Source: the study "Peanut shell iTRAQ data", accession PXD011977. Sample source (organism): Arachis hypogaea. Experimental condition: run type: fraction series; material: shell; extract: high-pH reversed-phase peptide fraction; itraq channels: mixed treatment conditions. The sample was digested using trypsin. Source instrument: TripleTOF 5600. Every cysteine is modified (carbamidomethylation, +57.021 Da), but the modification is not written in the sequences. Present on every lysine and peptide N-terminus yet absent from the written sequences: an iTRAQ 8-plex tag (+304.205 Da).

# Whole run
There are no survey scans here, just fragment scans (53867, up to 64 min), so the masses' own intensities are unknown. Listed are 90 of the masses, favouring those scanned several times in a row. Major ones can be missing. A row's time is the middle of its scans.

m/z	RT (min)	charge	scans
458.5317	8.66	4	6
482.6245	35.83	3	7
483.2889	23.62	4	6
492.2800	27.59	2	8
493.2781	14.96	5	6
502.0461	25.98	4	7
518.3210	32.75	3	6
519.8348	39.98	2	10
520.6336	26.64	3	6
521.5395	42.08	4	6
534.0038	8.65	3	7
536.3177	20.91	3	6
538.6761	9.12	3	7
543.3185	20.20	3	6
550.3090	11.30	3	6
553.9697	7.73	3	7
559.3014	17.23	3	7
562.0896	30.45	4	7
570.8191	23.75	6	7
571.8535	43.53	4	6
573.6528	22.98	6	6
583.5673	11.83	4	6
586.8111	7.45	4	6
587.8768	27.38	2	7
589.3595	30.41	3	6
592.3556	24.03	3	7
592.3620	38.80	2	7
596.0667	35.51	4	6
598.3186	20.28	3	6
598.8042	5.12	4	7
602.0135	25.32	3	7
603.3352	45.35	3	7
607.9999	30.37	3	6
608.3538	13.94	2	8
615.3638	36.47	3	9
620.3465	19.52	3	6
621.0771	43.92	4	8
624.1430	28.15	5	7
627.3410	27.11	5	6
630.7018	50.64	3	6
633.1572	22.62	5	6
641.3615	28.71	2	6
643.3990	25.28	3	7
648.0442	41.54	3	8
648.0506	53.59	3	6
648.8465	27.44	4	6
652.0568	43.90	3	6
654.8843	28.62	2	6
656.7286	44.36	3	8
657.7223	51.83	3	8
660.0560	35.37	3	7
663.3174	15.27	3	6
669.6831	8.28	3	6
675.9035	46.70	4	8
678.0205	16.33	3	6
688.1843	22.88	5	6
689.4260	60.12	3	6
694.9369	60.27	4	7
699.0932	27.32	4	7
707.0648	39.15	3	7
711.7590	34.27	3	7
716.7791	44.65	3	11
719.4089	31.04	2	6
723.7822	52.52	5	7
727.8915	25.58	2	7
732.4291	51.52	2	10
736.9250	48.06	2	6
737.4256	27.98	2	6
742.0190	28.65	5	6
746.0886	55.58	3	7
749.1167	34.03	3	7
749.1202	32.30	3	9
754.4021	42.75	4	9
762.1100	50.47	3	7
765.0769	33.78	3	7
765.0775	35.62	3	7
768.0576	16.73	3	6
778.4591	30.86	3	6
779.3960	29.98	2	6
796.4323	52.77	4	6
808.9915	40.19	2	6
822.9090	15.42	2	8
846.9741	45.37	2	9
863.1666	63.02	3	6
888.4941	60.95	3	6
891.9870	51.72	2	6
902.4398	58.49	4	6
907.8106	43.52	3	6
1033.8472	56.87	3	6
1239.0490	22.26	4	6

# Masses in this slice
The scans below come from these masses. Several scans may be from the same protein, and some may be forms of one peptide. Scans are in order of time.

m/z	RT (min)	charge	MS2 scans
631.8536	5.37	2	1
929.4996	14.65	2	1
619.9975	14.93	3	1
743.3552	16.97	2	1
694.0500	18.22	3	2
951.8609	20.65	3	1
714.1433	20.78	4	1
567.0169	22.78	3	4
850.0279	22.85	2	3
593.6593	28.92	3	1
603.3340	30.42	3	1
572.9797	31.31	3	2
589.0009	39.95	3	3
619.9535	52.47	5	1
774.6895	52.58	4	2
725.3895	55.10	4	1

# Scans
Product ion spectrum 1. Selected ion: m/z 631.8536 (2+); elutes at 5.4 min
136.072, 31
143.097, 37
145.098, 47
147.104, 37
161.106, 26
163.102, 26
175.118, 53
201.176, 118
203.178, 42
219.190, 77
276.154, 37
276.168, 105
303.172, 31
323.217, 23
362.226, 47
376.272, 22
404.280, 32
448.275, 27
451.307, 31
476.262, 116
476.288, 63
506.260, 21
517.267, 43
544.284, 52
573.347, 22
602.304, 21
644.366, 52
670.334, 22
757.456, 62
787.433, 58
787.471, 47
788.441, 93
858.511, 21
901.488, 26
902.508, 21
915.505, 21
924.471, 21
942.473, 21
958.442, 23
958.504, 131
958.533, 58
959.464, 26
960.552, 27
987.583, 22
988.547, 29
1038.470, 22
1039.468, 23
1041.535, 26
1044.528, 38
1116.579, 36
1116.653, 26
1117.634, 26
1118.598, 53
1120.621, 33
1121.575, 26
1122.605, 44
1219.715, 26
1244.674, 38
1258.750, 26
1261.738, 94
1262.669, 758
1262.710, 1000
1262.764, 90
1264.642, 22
Peak annotations: 175.12 [y1] | 276.17 [y2] | 506.26 [y4] | 787.43 [y7] | 901.49 [y8] | 476.29 [b2] | 644.37 [b4] | 757.46 [b5] | 858.51 [b6] | 602.30 [y5-NH3] | 448.28 [a2] | 1262.71 [p]
Top hit: GNPALTETR - 0.90
From: Probable 6-phosphogluconolactonase (Ahy_A08g037935, A0A445BSF3)

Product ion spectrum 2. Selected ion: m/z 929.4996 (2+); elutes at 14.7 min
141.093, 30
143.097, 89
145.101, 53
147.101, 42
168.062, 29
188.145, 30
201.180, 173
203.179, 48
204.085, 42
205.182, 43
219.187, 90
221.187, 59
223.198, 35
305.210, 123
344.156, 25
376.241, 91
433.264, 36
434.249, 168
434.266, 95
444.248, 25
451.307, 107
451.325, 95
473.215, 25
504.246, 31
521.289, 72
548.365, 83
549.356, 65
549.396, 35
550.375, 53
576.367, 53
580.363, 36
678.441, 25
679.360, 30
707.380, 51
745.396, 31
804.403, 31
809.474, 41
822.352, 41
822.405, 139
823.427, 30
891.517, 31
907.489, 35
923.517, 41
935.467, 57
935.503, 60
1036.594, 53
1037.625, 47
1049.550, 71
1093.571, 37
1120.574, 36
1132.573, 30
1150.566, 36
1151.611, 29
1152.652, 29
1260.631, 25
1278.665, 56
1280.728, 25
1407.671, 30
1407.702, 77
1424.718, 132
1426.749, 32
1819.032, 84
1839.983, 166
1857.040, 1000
Peak annotations: 451.33 [y1] | 580.36 [y2] | 809.47 [y4] | 923.52 [y5] | 1036.59 [y6] | 1151.61 [y7] | 1424.72 [y9] | 434.25 [b1] | 521.29 [b2] | 707.38 [b3] | 822.41 [b4] | 935.47 [b5] | 1150.57 [b7] | 1407.67 [b9] | 1407.70 [y9-NH3] | 1132.57 [b7-H2O] | 1260.63 [b8-H2O] | 679.36 [a3] | 907.49 [a5] | 344.16 [int. NTQ]
Top hit: ESWDLNTQEK - 0.99
From: peptidylprolyl isomerase (Ahy_A04g019835, A0A445DGU8)

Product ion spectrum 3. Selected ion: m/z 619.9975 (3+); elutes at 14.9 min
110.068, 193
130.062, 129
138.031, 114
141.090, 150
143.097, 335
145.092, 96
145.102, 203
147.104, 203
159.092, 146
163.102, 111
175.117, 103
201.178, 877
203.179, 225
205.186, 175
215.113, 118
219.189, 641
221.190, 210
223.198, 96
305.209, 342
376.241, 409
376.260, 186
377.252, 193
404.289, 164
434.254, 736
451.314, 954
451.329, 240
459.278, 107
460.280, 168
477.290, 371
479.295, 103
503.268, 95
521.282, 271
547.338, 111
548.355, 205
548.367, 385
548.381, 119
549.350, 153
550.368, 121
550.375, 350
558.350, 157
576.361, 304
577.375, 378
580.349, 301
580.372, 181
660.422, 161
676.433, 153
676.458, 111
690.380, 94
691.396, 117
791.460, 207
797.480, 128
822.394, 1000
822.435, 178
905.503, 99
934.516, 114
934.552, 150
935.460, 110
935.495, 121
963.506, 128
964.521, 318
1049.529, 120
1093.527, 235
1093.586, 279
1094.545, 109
The same neutral mass as scan 2, in a different charge state and at about the same time. Recurring here: that scan's b1, b2, b4, y1 and y2.
Peak annotations: 451.31 [y1] | 580.37 [y2] | 434.25 [b1] | 521.28 [b2] | 822.39 [b4] | 935.50 [b5] | 1049.53 [b6] | 691.40 [y3-NH3] | 791.46 [y4-H2O] | 905.50 [y5-H2O] | 503.27 [b2-H2O] | 159.09 [imm(W)]
Top hit: ESWDLNTQEK - 0.99
From: peptidylprolyl isomerase (Ahy_A04g019835, A0A445DGU8)

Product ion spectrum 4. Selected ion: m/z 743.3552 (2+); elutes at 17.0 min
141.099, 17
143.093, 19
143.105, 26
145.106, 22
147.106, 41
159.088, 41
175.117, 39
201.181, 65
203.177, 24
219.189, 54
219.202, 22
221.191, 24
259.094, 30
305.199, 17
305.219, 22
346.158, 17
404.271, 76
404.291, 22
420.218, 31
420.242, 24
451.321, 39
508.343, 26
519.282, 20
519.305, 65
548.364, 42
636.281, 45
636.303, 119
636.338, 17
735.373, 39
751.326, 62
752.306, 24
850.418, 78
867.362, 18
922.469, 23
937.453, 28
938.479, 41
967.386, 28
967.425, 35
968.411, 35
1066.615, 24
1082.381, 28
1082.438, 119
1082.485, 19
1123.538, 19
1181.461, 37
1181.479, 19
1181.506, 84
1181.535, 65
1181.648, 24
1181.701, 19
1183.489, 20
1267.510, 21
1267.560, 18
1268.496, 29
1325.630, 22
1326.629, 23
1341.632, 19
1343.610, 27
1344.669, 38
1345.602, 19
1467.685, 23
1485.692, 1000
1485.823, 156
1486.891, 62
Peak annotations: 175.12 [y1] | 636.30 [y5] | 751.33 [y6] | 967.39 [y8] | 1082.44 [y9] | 404.29 [b1] | 519.31 [b2] | 735.37 [b4] | 850.42 [b5] | 937.45 [b6] | 1123.54 [b7] | 346.16 [y3-NH3]
Top hit: VDTDDSWMGR - 0.99
From: Uncharacterized protein (Ahy_A06g027244, A0A445CN13)

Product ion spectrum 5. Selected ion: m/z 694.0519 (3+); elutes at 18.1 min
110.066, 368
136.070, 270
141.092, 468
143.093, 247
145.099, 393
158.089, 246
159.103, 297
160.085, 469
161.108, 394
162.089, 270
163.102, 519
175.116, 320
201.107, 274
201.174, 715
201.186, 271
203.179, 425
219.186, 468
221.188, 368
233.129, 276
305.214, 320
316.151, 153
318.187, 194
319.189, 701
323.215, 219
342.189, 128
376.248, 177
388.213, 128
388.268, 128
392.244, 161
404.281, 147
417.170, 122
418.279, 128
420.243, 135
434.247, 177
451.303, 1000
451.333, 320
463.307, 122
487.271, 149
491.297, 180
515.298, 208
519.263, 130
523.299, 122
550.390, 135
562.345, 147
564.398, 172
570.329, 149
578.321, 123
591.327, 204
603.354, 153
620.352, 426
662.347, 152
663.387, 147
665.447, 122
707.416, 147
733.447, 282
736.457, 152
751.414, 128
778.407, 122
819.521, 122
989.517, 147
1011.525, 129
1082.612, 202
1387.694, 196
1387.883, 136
Peak annotations: no assignments
Top hit: no reliable match

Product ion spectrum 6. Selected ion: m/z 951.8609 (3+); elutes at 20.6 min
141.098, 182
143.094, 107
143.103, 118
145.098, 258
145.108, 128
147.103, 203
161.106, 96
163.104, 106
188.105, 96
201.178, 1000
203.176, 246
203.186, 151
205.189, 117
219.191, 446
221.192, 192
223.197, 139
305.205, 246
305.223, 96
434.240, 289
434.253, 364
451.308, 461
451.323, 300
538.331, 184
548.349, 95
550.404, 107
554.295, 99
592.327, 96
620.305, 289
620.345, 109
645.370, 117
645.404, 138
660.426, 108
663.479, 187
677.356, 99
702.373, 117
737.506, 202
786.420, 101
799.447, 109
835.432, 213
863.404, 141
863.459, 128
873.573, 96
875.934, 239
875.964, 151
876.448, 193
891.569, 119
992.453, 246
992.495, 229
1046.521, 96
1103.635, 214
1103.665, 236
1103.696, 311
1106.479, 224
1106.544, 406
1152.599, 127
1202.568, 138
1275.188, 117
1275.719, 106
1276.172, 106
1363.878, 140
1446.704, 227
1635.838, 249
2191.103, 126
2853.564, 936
Peak annotations: 451.32 [y1] | 663.48 [y3] | 891.57 [y5] | 1103.67 [y7] | 434.25 [b1] | 863.40 [b5] | 992.45 [b6] | 1635.84 [b9] | 875.93 [b10++] | 1046.52 [b13++] | 2191.10 [b14] | 1152.60 [b15++] | 873.57 [y5-H2O] | 592.33 [a3]
Top hit: EGEGWENPKDPDEVLVK - 0.99
From: peptidylprolyl isomerase (Ahy_A04g019835, A0A445DGU8)

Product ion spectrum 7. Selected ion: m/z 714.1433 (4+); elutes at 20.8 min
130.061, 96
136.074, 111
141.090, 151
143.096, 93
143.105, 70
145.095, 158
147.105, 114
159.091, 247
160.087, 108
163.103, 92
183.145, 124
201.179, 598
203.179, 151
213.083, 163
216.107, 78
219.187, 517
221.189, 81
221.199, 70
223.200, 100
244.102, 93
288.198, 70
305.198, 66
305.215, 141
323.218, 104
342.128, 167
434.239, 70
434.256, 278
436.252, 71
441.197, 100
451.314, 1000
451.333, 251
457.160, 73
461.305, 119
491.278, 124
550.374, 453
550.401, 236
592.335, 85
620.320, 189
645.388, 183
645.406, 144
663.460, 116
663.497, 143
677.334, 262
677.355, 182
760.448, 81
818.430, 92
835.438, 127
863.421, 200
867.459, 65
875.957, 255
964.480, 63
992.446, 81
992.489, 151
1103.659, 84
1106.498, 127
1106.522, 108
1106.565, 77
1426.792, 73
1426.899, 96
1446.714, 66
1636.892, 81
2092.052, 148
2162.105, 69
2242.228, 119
The same neutral mass as scan 6, at another charge and at about the same time. Recurring here: that scan's b1, b5, b6, y1 and y7.
Peak annotations: 451.31 [y1] | 663.46 [y3] | 1103.66 [y7] | 434.26 [b1] | 491.28 [b2] | 620.32 [b3] | 677.33 [b4] | 863.42 [b5] | 992.45 [b6] | 1106.50 [b7] | 818.43 [b9++] | 875.96 [b10++] | 592.34 [a3] | 342.13 [int. PDE] | 441.20 [int. PDEV] | 645.39 [int. PKD] | 159.09 [imm(W)]
Top hit: EGEGWENPKDPDEVLVK - 0.99
From: peptidylprolyl isomerase (Ahy_A04g019835, A0A445DGU8)

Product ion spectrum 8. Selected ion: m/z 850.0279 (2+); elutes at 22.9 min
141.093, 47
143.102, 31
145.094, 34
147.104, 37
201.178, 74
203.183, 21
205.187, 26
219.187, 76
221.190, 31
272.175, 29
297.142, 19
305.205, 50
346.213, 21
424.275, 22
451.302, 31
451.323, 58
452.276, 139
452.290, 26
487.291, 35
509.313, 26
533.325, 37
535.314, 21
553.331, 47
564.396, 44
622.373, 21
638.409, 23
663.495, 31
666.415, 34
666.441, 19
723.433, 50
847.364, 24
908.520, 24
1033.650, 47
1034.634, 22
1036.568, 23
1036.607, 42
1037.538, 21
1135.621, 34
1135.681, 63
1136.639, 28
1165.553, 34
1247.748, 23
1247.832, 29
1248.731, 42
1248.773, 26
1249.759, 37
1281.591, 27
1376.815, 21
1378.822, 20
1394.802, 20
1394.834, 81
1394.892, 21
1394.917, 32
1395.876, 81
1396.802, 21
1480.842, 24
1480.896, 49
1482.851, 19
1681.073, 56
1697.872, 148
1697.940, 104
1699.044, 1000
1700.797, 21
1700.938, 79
Peak annotations: 451.32 [y1] | 564.40 [y2] | 1033.65 [y7] | 1247.75 [y9] | 452.28 [b1] | 553.33 [b2] | 666.42 [b3] | 723.43 [b4] | 908.52 [b6] | 1036.57 [b7] | 1135.62 [b8] | 1248.73 [b9] | 535.31 [b2-H2O] | 638.41 [a3] | 1699.04 [p]
Top hit: FTLGQGQVIK - 0.99
From: peptidylprolyl isomerase (Ahy_A04g019835, A0A445DGU8)

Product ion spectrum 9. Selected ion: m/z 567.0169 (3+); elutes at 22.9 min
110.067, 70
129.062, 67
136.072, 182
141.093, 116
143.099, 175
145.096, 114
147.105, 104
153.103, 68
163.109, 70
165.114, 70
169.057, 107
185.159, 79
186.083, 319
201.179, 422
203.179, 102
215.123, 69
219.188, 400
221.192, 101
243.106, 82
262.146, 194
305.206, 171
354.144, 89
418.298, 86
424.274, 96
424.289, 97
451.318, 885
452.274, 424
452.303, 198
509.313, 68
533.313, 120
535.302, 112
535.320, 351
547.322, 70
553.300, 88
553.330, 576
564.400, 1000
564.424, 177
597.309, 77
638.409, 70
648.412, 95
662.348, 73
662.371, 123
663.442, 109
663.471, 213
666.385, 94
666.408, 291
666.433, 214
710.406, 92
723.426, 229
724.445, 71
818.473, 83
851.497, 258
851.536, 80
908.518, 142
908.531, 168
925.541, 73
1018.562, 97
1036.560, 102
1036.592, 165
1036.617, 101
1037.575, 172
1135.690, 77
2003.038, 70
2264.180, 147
The same neutral mass as scan 8, at another charge and at about the same time. The peaks in common include scan 8's b1, b2, b3, b4, b6, b7, y1 and y2.
Peak annotations: 451.32 [y1] | 564.40 [y2] | 663.47 [y3] | 452.27 [b1] | 553.33 [b2] | 666.41 [b3] | 723.43 [b4] | 851.50 [b5] | 908.52 [b6] | 1036.56 [b7] | 535.32 [b2-H2O] | 648.41 [b3-H2O] | 1018.56 [b7-H2O] | 424.29 [a1] | 638.41 [a3]
Top hit: FTLGQGQVIK - 0.99
From: peptidylprolyl isomerase (Ahy_A04g019835, A0A445DGU8)

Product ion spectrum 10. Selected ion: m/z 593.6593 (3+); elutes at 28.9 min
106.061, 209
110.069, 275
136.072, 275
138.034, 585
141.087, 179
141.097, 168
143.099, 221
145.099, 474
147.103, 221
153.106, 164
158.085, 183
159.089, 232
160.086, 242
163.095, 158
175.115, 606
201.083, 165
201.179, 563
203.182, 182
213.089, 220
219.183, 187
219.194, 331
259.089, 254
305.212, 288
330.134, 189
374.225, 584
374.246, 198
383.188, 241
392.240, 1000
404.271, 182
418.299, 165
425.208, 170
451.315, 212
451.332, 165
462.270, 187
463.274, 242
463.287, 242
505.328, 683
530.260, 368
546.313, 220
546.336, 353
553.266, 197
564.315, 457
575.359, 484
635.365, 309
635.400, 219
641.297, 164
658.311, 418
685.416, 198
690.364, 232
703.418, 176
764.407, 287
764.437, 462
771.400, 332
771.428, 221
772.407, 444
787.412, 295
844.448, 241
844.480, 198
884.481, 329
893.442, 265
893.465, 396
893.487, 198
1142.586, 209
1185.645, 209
Peak annotations: 462.27 [y4] | 575.36 [y5] | 844.45 [y8] | 392.24 [b1] | 505.33 [b2] | 703.42 [b4] | 530.26 [y10-NH3++] | 685.42 [b4-H2O] | 305.21 [intact tag]
Top hit: SLPTMTGPDLSSIR - 0.90
From: Enhancer of mRNA-decapping protein 4 WD40 repeat region domain-containing protein (Ahy_B01g051986, A0A445ANH3)

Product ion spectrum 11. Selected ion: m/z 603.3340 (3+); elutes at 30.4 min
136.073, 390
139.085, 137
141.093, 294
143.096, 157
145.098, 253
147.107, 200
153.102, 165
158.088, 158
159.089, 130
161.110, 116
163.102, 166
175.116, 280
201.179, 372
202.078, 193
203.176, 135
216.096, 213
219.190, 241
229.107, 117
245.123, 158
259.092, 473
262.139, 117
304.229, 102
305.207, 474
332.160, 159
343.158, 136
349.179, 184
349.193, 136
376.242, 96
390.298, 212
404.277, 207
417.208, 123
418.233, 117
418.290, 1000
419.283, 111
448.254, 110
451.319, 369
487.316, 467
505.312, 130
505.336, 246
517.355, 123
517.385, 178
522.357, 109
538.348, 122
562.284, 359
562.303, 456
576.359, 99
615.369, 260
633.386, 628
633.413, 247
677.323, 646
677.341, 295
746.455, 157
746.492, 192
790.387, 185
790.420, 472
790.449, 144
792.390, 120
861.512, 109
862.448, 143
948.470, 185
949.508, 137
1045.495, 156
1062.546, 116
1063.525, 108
Peak annotations: 175.12 [y1] | 349.18 [y3] | 448.25 [y4] | 562.30 [y5] | 677.32 [y6] | 790.42 [y7] | 948.47 [y9] | 418.29 [b1] | 505.34 [b2] | 633.39 [b3] | 245.12 [y2-NH3] | 332.16 [y3-NH3] | 1045.50 [y10-NH3] | 487.32 [b2-H2O] | 615.37 [b3-H2O] | 390.30 [a1]
Top hit: ISQLNSAIDNVSSR - 0.99
From: Low-density receptor-like protein (Ahy_A05g024897, A0A445D7H1)

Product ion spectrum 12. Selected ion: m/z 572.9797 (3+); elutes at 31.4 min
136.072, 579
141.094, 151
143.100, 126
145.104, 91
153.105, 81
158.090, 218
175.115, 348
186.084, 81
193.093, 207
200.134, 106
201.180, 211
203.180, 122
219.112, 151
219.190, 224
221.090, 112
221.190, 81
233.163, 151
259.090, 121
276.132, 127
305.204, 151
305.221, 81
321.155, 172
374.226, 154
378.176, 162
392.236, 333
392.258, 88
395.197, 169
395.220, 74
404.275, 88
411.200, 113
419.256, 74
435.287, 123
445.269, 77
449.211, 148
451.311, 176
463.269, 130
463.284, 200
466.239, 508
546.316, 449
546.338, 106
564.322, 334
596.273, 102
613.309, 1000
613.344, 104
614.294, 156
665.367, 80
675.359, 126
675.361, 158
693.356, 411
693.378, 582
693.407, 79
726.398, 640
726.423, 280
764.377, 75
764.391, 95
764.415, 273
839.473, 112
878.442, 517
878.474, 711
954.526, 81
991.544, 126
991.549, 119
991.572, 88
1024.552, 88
Peak annotations: 395.20 [y3] | 466.24 [y4] | 613.31 [y5] | 726.40 [y6] | 839.47 [y7] | 1024.55 [y9] | 463.28 [b2] | 564.32 [b3] | 693.38 [b4] | 764.42 [b5] | 878.44 [b6] | 991.54 [b7] | 158.09 [y1-NH3] | 321.16 [y2-NH3] | 378.18 [y3-NH3] | 449.21 [y4-NH3] | 596.27 [y5-NH3] | 445.27 [b2-H2O] | 546.32 [b3-H2O] | 675.36 [b4-H2O] | 435.29 [a2] | 219.11 [int. FA] | 221.09 [int. GY] | 276.13 [int. FAG]
Top hit: SATEANLLFAGYR - 0.99
From: Acid phosphatase (Ahy_A05g023306, A0A445D3J8)

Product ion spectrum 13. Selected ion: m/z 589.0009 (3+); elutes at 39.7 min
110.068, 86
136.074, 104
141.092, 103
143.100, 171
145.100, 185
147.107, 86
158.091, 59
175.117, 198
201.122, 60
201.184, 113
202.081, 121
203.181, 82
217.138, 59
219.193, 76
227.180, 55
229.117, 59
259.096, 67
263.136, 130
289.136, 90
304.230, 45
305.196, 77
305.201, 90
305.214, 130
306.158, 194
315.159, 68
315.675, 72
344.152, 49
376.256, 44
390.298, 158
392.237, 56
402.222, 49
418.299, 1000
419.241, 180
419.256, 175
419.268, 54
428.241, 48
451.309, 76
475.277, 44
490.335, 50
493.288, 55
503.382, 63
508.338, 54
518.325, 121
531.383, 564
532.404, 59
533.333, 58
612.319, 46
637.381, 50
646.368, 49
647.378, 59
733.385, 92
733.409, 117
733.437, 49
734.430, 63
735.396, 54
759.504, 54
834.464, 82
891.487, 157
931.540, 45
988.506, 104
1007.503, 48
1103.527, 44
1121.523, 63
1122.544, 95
Peak annotations: 175.12 [y1] | 306.16 [y2] | 419.24 [y3] | 646.37 [y5] | 733.41 [y6] | 834.46 [y7] | 891.49 [y8] | 1121.52 [y10] | 418.30 [b1] | 531.38 [b2] | 759.50 [b4] | 931.54 [b6] | 158.09 [y1-NH3] | 289.14 [y2-NH3] | 402.22 [y3-NH3] | 988.51 [y9-H2O] | 1103.53 [y10-H2O] | 390.30 [a1] | 503.38 [a2] | 201.12 [int. LD-CO] | 202.08 [int. SN] | 229.12 [int. LD] | 305.21 [intact tag]
Top hit: ILLDDGTSNILMR - 0.99
From: Uncharacterized protein (Ahy_A06g027244, A0A445CN13)

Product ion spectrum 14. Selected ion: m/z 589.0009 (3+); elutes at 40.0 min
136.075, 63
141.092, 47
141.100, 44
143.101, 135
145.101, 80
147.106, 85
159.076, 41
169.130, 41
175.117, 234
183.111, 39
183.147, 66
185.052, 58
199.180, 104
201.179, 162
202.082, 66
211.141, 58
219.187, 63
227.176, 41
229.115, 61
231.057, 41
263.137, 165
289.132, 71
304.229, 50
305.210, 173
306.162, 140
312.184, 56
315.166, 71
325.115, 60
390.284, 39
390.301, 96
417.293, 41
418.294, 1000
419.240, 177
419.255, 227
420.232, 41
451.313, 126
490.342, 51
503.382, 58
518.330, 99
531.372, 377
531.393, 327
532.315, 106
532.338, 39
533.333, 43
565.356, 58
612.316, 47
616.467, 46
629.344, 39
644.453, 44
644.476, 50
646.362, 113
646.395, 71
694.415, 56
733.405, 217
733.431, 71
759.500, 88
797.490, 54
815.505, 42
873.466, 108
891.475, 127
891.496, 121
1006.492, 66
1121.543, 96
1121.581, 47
Same precursor as scan 13 and at about the same time. The peaks in common include scan 13's b4, y1, y2, y3, y5, y6, y8 and y10.
Peak annotations: 175.12 [y1] | 306.16 [y2] | 419.24 [y3] | 646.36 [y5] | 733.41 [y6] | 891.48 [y8] | 1006.49 [y9] | 1121.54 [y10] | 418.29 [b1] | 531.37 [b2] | 644.48 [b3] | 759.50 [b4] | 289.13 [y2-NH3] | 629.34 [y5-NH3] | 873.47 [y8-H2O] | 390.30 [a1] | 503.38 [a2] | 616.47 [a3] | 159.08 [int. GT] | 199.18 [int. LL-CO] | 202.08 [int. SN] | 227.18 [int. LL] | 315.17 [int. SNI] | 305.21 [intact tag]
Top hit: ILLDDGTSNILMR - 0.99
From: Uncharacterized protein (Ahy_A06g027244, A0A445CN13)

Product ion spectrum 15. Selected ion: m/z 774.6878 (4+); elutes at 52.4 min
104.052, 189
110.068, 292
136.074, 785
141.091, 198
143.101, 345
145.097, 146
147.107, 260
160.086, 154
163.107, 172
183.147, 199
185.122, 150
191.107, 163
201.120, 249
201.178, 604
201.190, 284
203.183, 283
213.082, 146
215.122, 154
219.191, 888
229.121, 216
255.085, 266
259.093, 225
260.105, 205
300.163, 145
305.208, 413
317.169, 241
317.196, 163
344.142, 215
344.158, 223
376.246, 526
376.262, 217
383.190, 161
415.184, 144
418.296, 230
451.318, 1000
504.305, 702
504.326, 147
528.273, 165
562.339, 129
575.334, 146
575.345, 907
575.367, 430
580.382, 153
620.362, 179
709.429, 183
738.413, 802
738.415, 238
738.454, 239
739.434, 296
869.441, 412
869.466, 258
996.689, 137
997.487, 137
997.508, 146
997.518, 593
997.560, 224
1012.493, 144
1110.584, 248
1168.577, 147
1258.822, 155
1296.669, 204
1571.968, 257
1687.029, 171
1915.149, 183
Peak annotations: 451.32 [y1] | 996.69 [y3] | 1258.82 [y5] | 1571.97 [y8] | 376.25 [b1] | 504.31 [b2] | 575.35 [b3] | 738.41 [b4] | 869.44 [b5] | 997.51 [b6] | 1110.58 [b7] | 1296.67 [b9] | 415.18 [int. ADLD] | 104.05 [imm(M)] | 136.07 [imm(Y)]
Top hit: AQAYMQLADLDLAEFDIKK - 0.99
From: peptidylprolyl isomerase (Ahy_A04g019835, A0A445DGU8)

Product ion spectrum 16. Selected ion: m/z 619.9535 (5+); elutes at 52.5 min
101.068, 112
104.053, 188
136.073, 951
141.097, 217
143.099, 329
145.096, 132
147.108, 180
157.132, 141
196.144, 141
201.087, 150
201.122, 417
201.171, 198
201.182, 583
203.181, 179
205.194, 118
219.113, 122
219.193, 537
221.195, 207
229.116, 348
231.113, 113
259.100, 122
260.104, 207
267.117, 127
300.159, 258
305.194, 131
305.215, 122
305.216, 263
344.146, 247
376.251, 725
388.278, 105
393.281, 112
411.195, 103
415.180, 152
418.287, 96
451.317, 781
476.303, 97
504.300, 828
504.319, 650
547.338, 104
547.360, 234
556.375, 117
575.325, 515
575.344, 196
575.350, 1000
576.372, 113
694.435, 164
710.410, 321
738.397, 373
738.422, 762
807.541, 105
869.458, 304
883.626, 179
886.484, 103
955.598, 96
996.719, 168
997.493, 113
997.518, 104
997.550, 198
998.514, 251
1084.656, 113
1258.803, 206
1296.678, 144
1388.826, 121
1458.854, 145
The same neutral mass as scan 15, in a different charge state and at about the same time. Shared peaks include that scan's b2, b3, b4, b5, b6, b9, y1 and y5.
Peak annotations: 451.32 [y1] | 883.63 [y2] | 996.72 [y3] | 556.38 [y4++] | 1258.80 [y5] | 694.44 [y6++] | 1458.85 [y7] | 376.25 [b1] | 504.30 [b2] | 575.34 [b3] | 738.40 [b4] | 869.46 [b5] | 997.52 [b6] | 1296.68 [b9] | 547.36 [a3] | 300.16 [int. LAD] | 344.15 [int. DLD] | 104.05 [imm(M)] | 136.07 [imm(Y)] | 305.22 [intact tag]
Top hit: AQAYMQLADLDLAEFDIKK - 0.99
From: peptidylprolyl isomerase (Ahy_A04g019835, A0A445DGU8)

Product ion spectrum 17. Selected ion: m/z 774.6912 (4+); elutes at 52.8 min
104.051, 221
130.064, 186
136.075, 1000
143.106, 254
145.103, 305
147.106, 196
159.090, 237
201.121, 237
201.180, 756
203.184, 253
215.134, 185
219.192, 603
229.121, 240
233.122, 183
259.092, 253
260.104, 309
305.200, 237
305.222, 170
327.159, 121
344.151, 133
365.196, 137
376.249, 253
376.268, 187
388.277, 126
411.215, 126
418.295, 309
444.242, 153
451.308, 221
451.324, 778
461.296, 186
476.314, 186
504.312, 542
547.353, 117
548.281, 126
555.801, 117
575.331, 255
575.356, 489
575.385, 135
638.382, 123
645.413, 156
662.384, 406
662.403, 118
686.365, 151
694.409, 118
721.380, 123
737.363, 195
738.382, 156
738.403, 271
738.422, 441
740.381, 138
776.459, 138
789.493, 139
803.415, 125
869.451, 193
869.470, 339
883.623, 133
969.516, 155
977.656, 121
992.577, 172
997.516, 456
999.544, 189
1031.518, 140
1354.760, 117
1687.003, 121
The same neutral mass as scan 16, at another charge and at about the same time. Shared peaks include that scan's b1, b2, b3, b4, b5, b6, y1 and y2.
Peak annotations: 451.32 [y1] | 883.62 [y2] | 1687.00 [y9] | 376.25 [b1] | 504.31 [b2] | 575.36 [b3] | 738.40 [b4] | 869.45 [b5] | 997.52 [b6] | 721.38 [b4-NH3] | 476.31 [a2] | 547.35 [a3] | 969.52 [a6] | 104.05 [imm(M)] | 136.08 [imm(Y)]
Top hit: AQAYMQLADLDLAEFDIKK - 0.99
From: peptidylprolyl isomerase (Ahy_A04g019835, A0A445DGU8)

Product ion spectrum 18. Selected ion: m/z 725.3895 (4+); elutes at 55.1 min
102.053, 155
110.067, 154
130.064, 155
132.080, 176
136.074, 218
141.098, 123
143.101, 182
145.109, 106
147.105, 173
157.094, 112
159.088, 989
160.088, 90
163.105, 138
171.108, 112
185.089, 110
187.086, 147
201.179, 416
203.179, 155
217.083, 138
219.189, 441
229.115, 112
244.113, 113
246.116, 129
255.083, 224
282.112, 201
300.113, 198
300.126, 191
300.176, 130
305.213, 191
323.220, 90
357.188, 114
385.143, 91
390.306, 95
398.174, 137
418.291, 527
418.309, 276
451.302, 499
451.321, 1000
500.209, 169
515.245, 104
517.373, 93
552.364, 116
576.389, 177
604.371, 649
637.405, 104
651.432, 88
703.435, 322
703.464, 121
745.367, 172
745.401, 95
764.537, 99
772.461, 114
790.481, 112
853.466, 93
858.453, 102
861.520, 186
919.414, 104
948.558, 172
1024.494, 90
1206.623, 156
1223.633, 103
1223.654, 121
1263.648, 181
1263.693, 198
Peak annotations: 451.32 [y1] | 637.41 [y2] | 853.47 [y4] | 1223.63 [y8] | 418.29 [b1] | 604.37 [b2] | 703.44 [b3] | 790.48 [b4] | 861.52 [b5] | 948.56 [b6] | 1206.62 [b8] | 1263.65 [b9] | 772.46 [b4-H2O] | 390.31 [a1] | 576.39 [a2] | 305.21 [intact tag]
Top hit: LWVSASEEGWLLPSDAESWK - 0.99
From: Enhancer of mRNA-decapping protein 4 WD40 repeat region domain-containing protein (Ahy_B01g051986, A0A445ANH3)

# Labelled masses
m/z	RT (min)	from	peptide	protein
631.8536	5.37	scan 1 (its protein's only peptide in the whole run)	GNPALTETR	Probable 6-phosphogluconolactonase (A0A445BSF3) (rests on one peptide)
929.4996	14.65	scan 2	ESWDLNTQEK	peptidylprolyl isomerase (A0A445DGU8)
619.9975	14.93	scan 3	ESWDLNTQEK	peptidylprolyl isomerase (A0A445DGU8)
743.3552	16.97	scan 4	VDTDDSWMGR	Uncharacterized protein (A0A445CN13)
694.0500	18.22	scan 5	unknown	-
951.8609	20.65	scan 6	EGEGWENPKDPDEVLVK	peptidylprolyl isomerase (A0A445DGU8)
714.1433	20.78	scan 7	EGEGWENPKDPDEVLVK	peptidylprolyl isomerase (A0A445DGU8)
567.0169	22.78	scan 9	FTLGQGQVIK	peptidylprolyl isomerase (A0A445DGU8)
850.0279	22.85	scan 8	FTLGQGQVIK	peptidylprolyl isomerase (A0A445DGU8)
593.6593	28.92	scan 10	SLPTMTGPDLSSIR	Enhancer of mRNA-decapping protein 4 WD40 repeat region domain-containing protein (A0A445ANH3)
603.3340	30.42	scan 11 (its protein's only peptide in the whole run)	ISQLNSAIDNVSSR	Low-density receptor-like protein (A0A445D7H1) (rests on one peptide)
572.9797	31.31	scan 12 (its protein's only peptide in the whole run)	SATEANLLFAGYR	Acid phosphatase (A0A445D3J8) (rests on one peptide)
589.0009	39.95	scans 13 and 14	ILLDDGTSNILMR	Uncharacterized protein (A0A445CN13)
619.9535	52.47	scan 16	AQAYMQLADLDLAEFDIKK	peptidylprolyl isomerase (A0A445DGU8)
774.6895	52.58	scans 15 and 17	AQAYMQLADLDLAEFDIKK	peptidylprolyl isomerase (A0A445DGU8)
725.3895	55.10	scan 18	LWVSASEEGWLLPSDAESWK	Enhancer of mRNA-decapping protein 4 WD40 repeat region domain-containing protein (A0A445ANH3)

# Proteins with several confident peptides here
- Scans 2, 3, 6, 7, 8, 9, 15, 16 and 17: 4 peptides of peptidylprolyl isomerase (Ahy_A04g019835, A0A445DGU8). These scans cover residues 85-94, 162-178, 384-393 and 487-505 of its 550 residues.
- Scans 4, 13 and 14: 2 peptides of Uncharacterized protein (Ahy_A06g027244, A0A445CN13). These scans cover residues 579-591 and 831-840 of its 1353 residues.
- Scans 10 and 18: 2 peptides of Enhancer of mRNA-decapping protein 4 WD40 repeat region domain-containing protein (Ahy_B01g051986, A0A445ANH3). These scans cover residues 455-474 and 1348-1361 of its 2560 residues.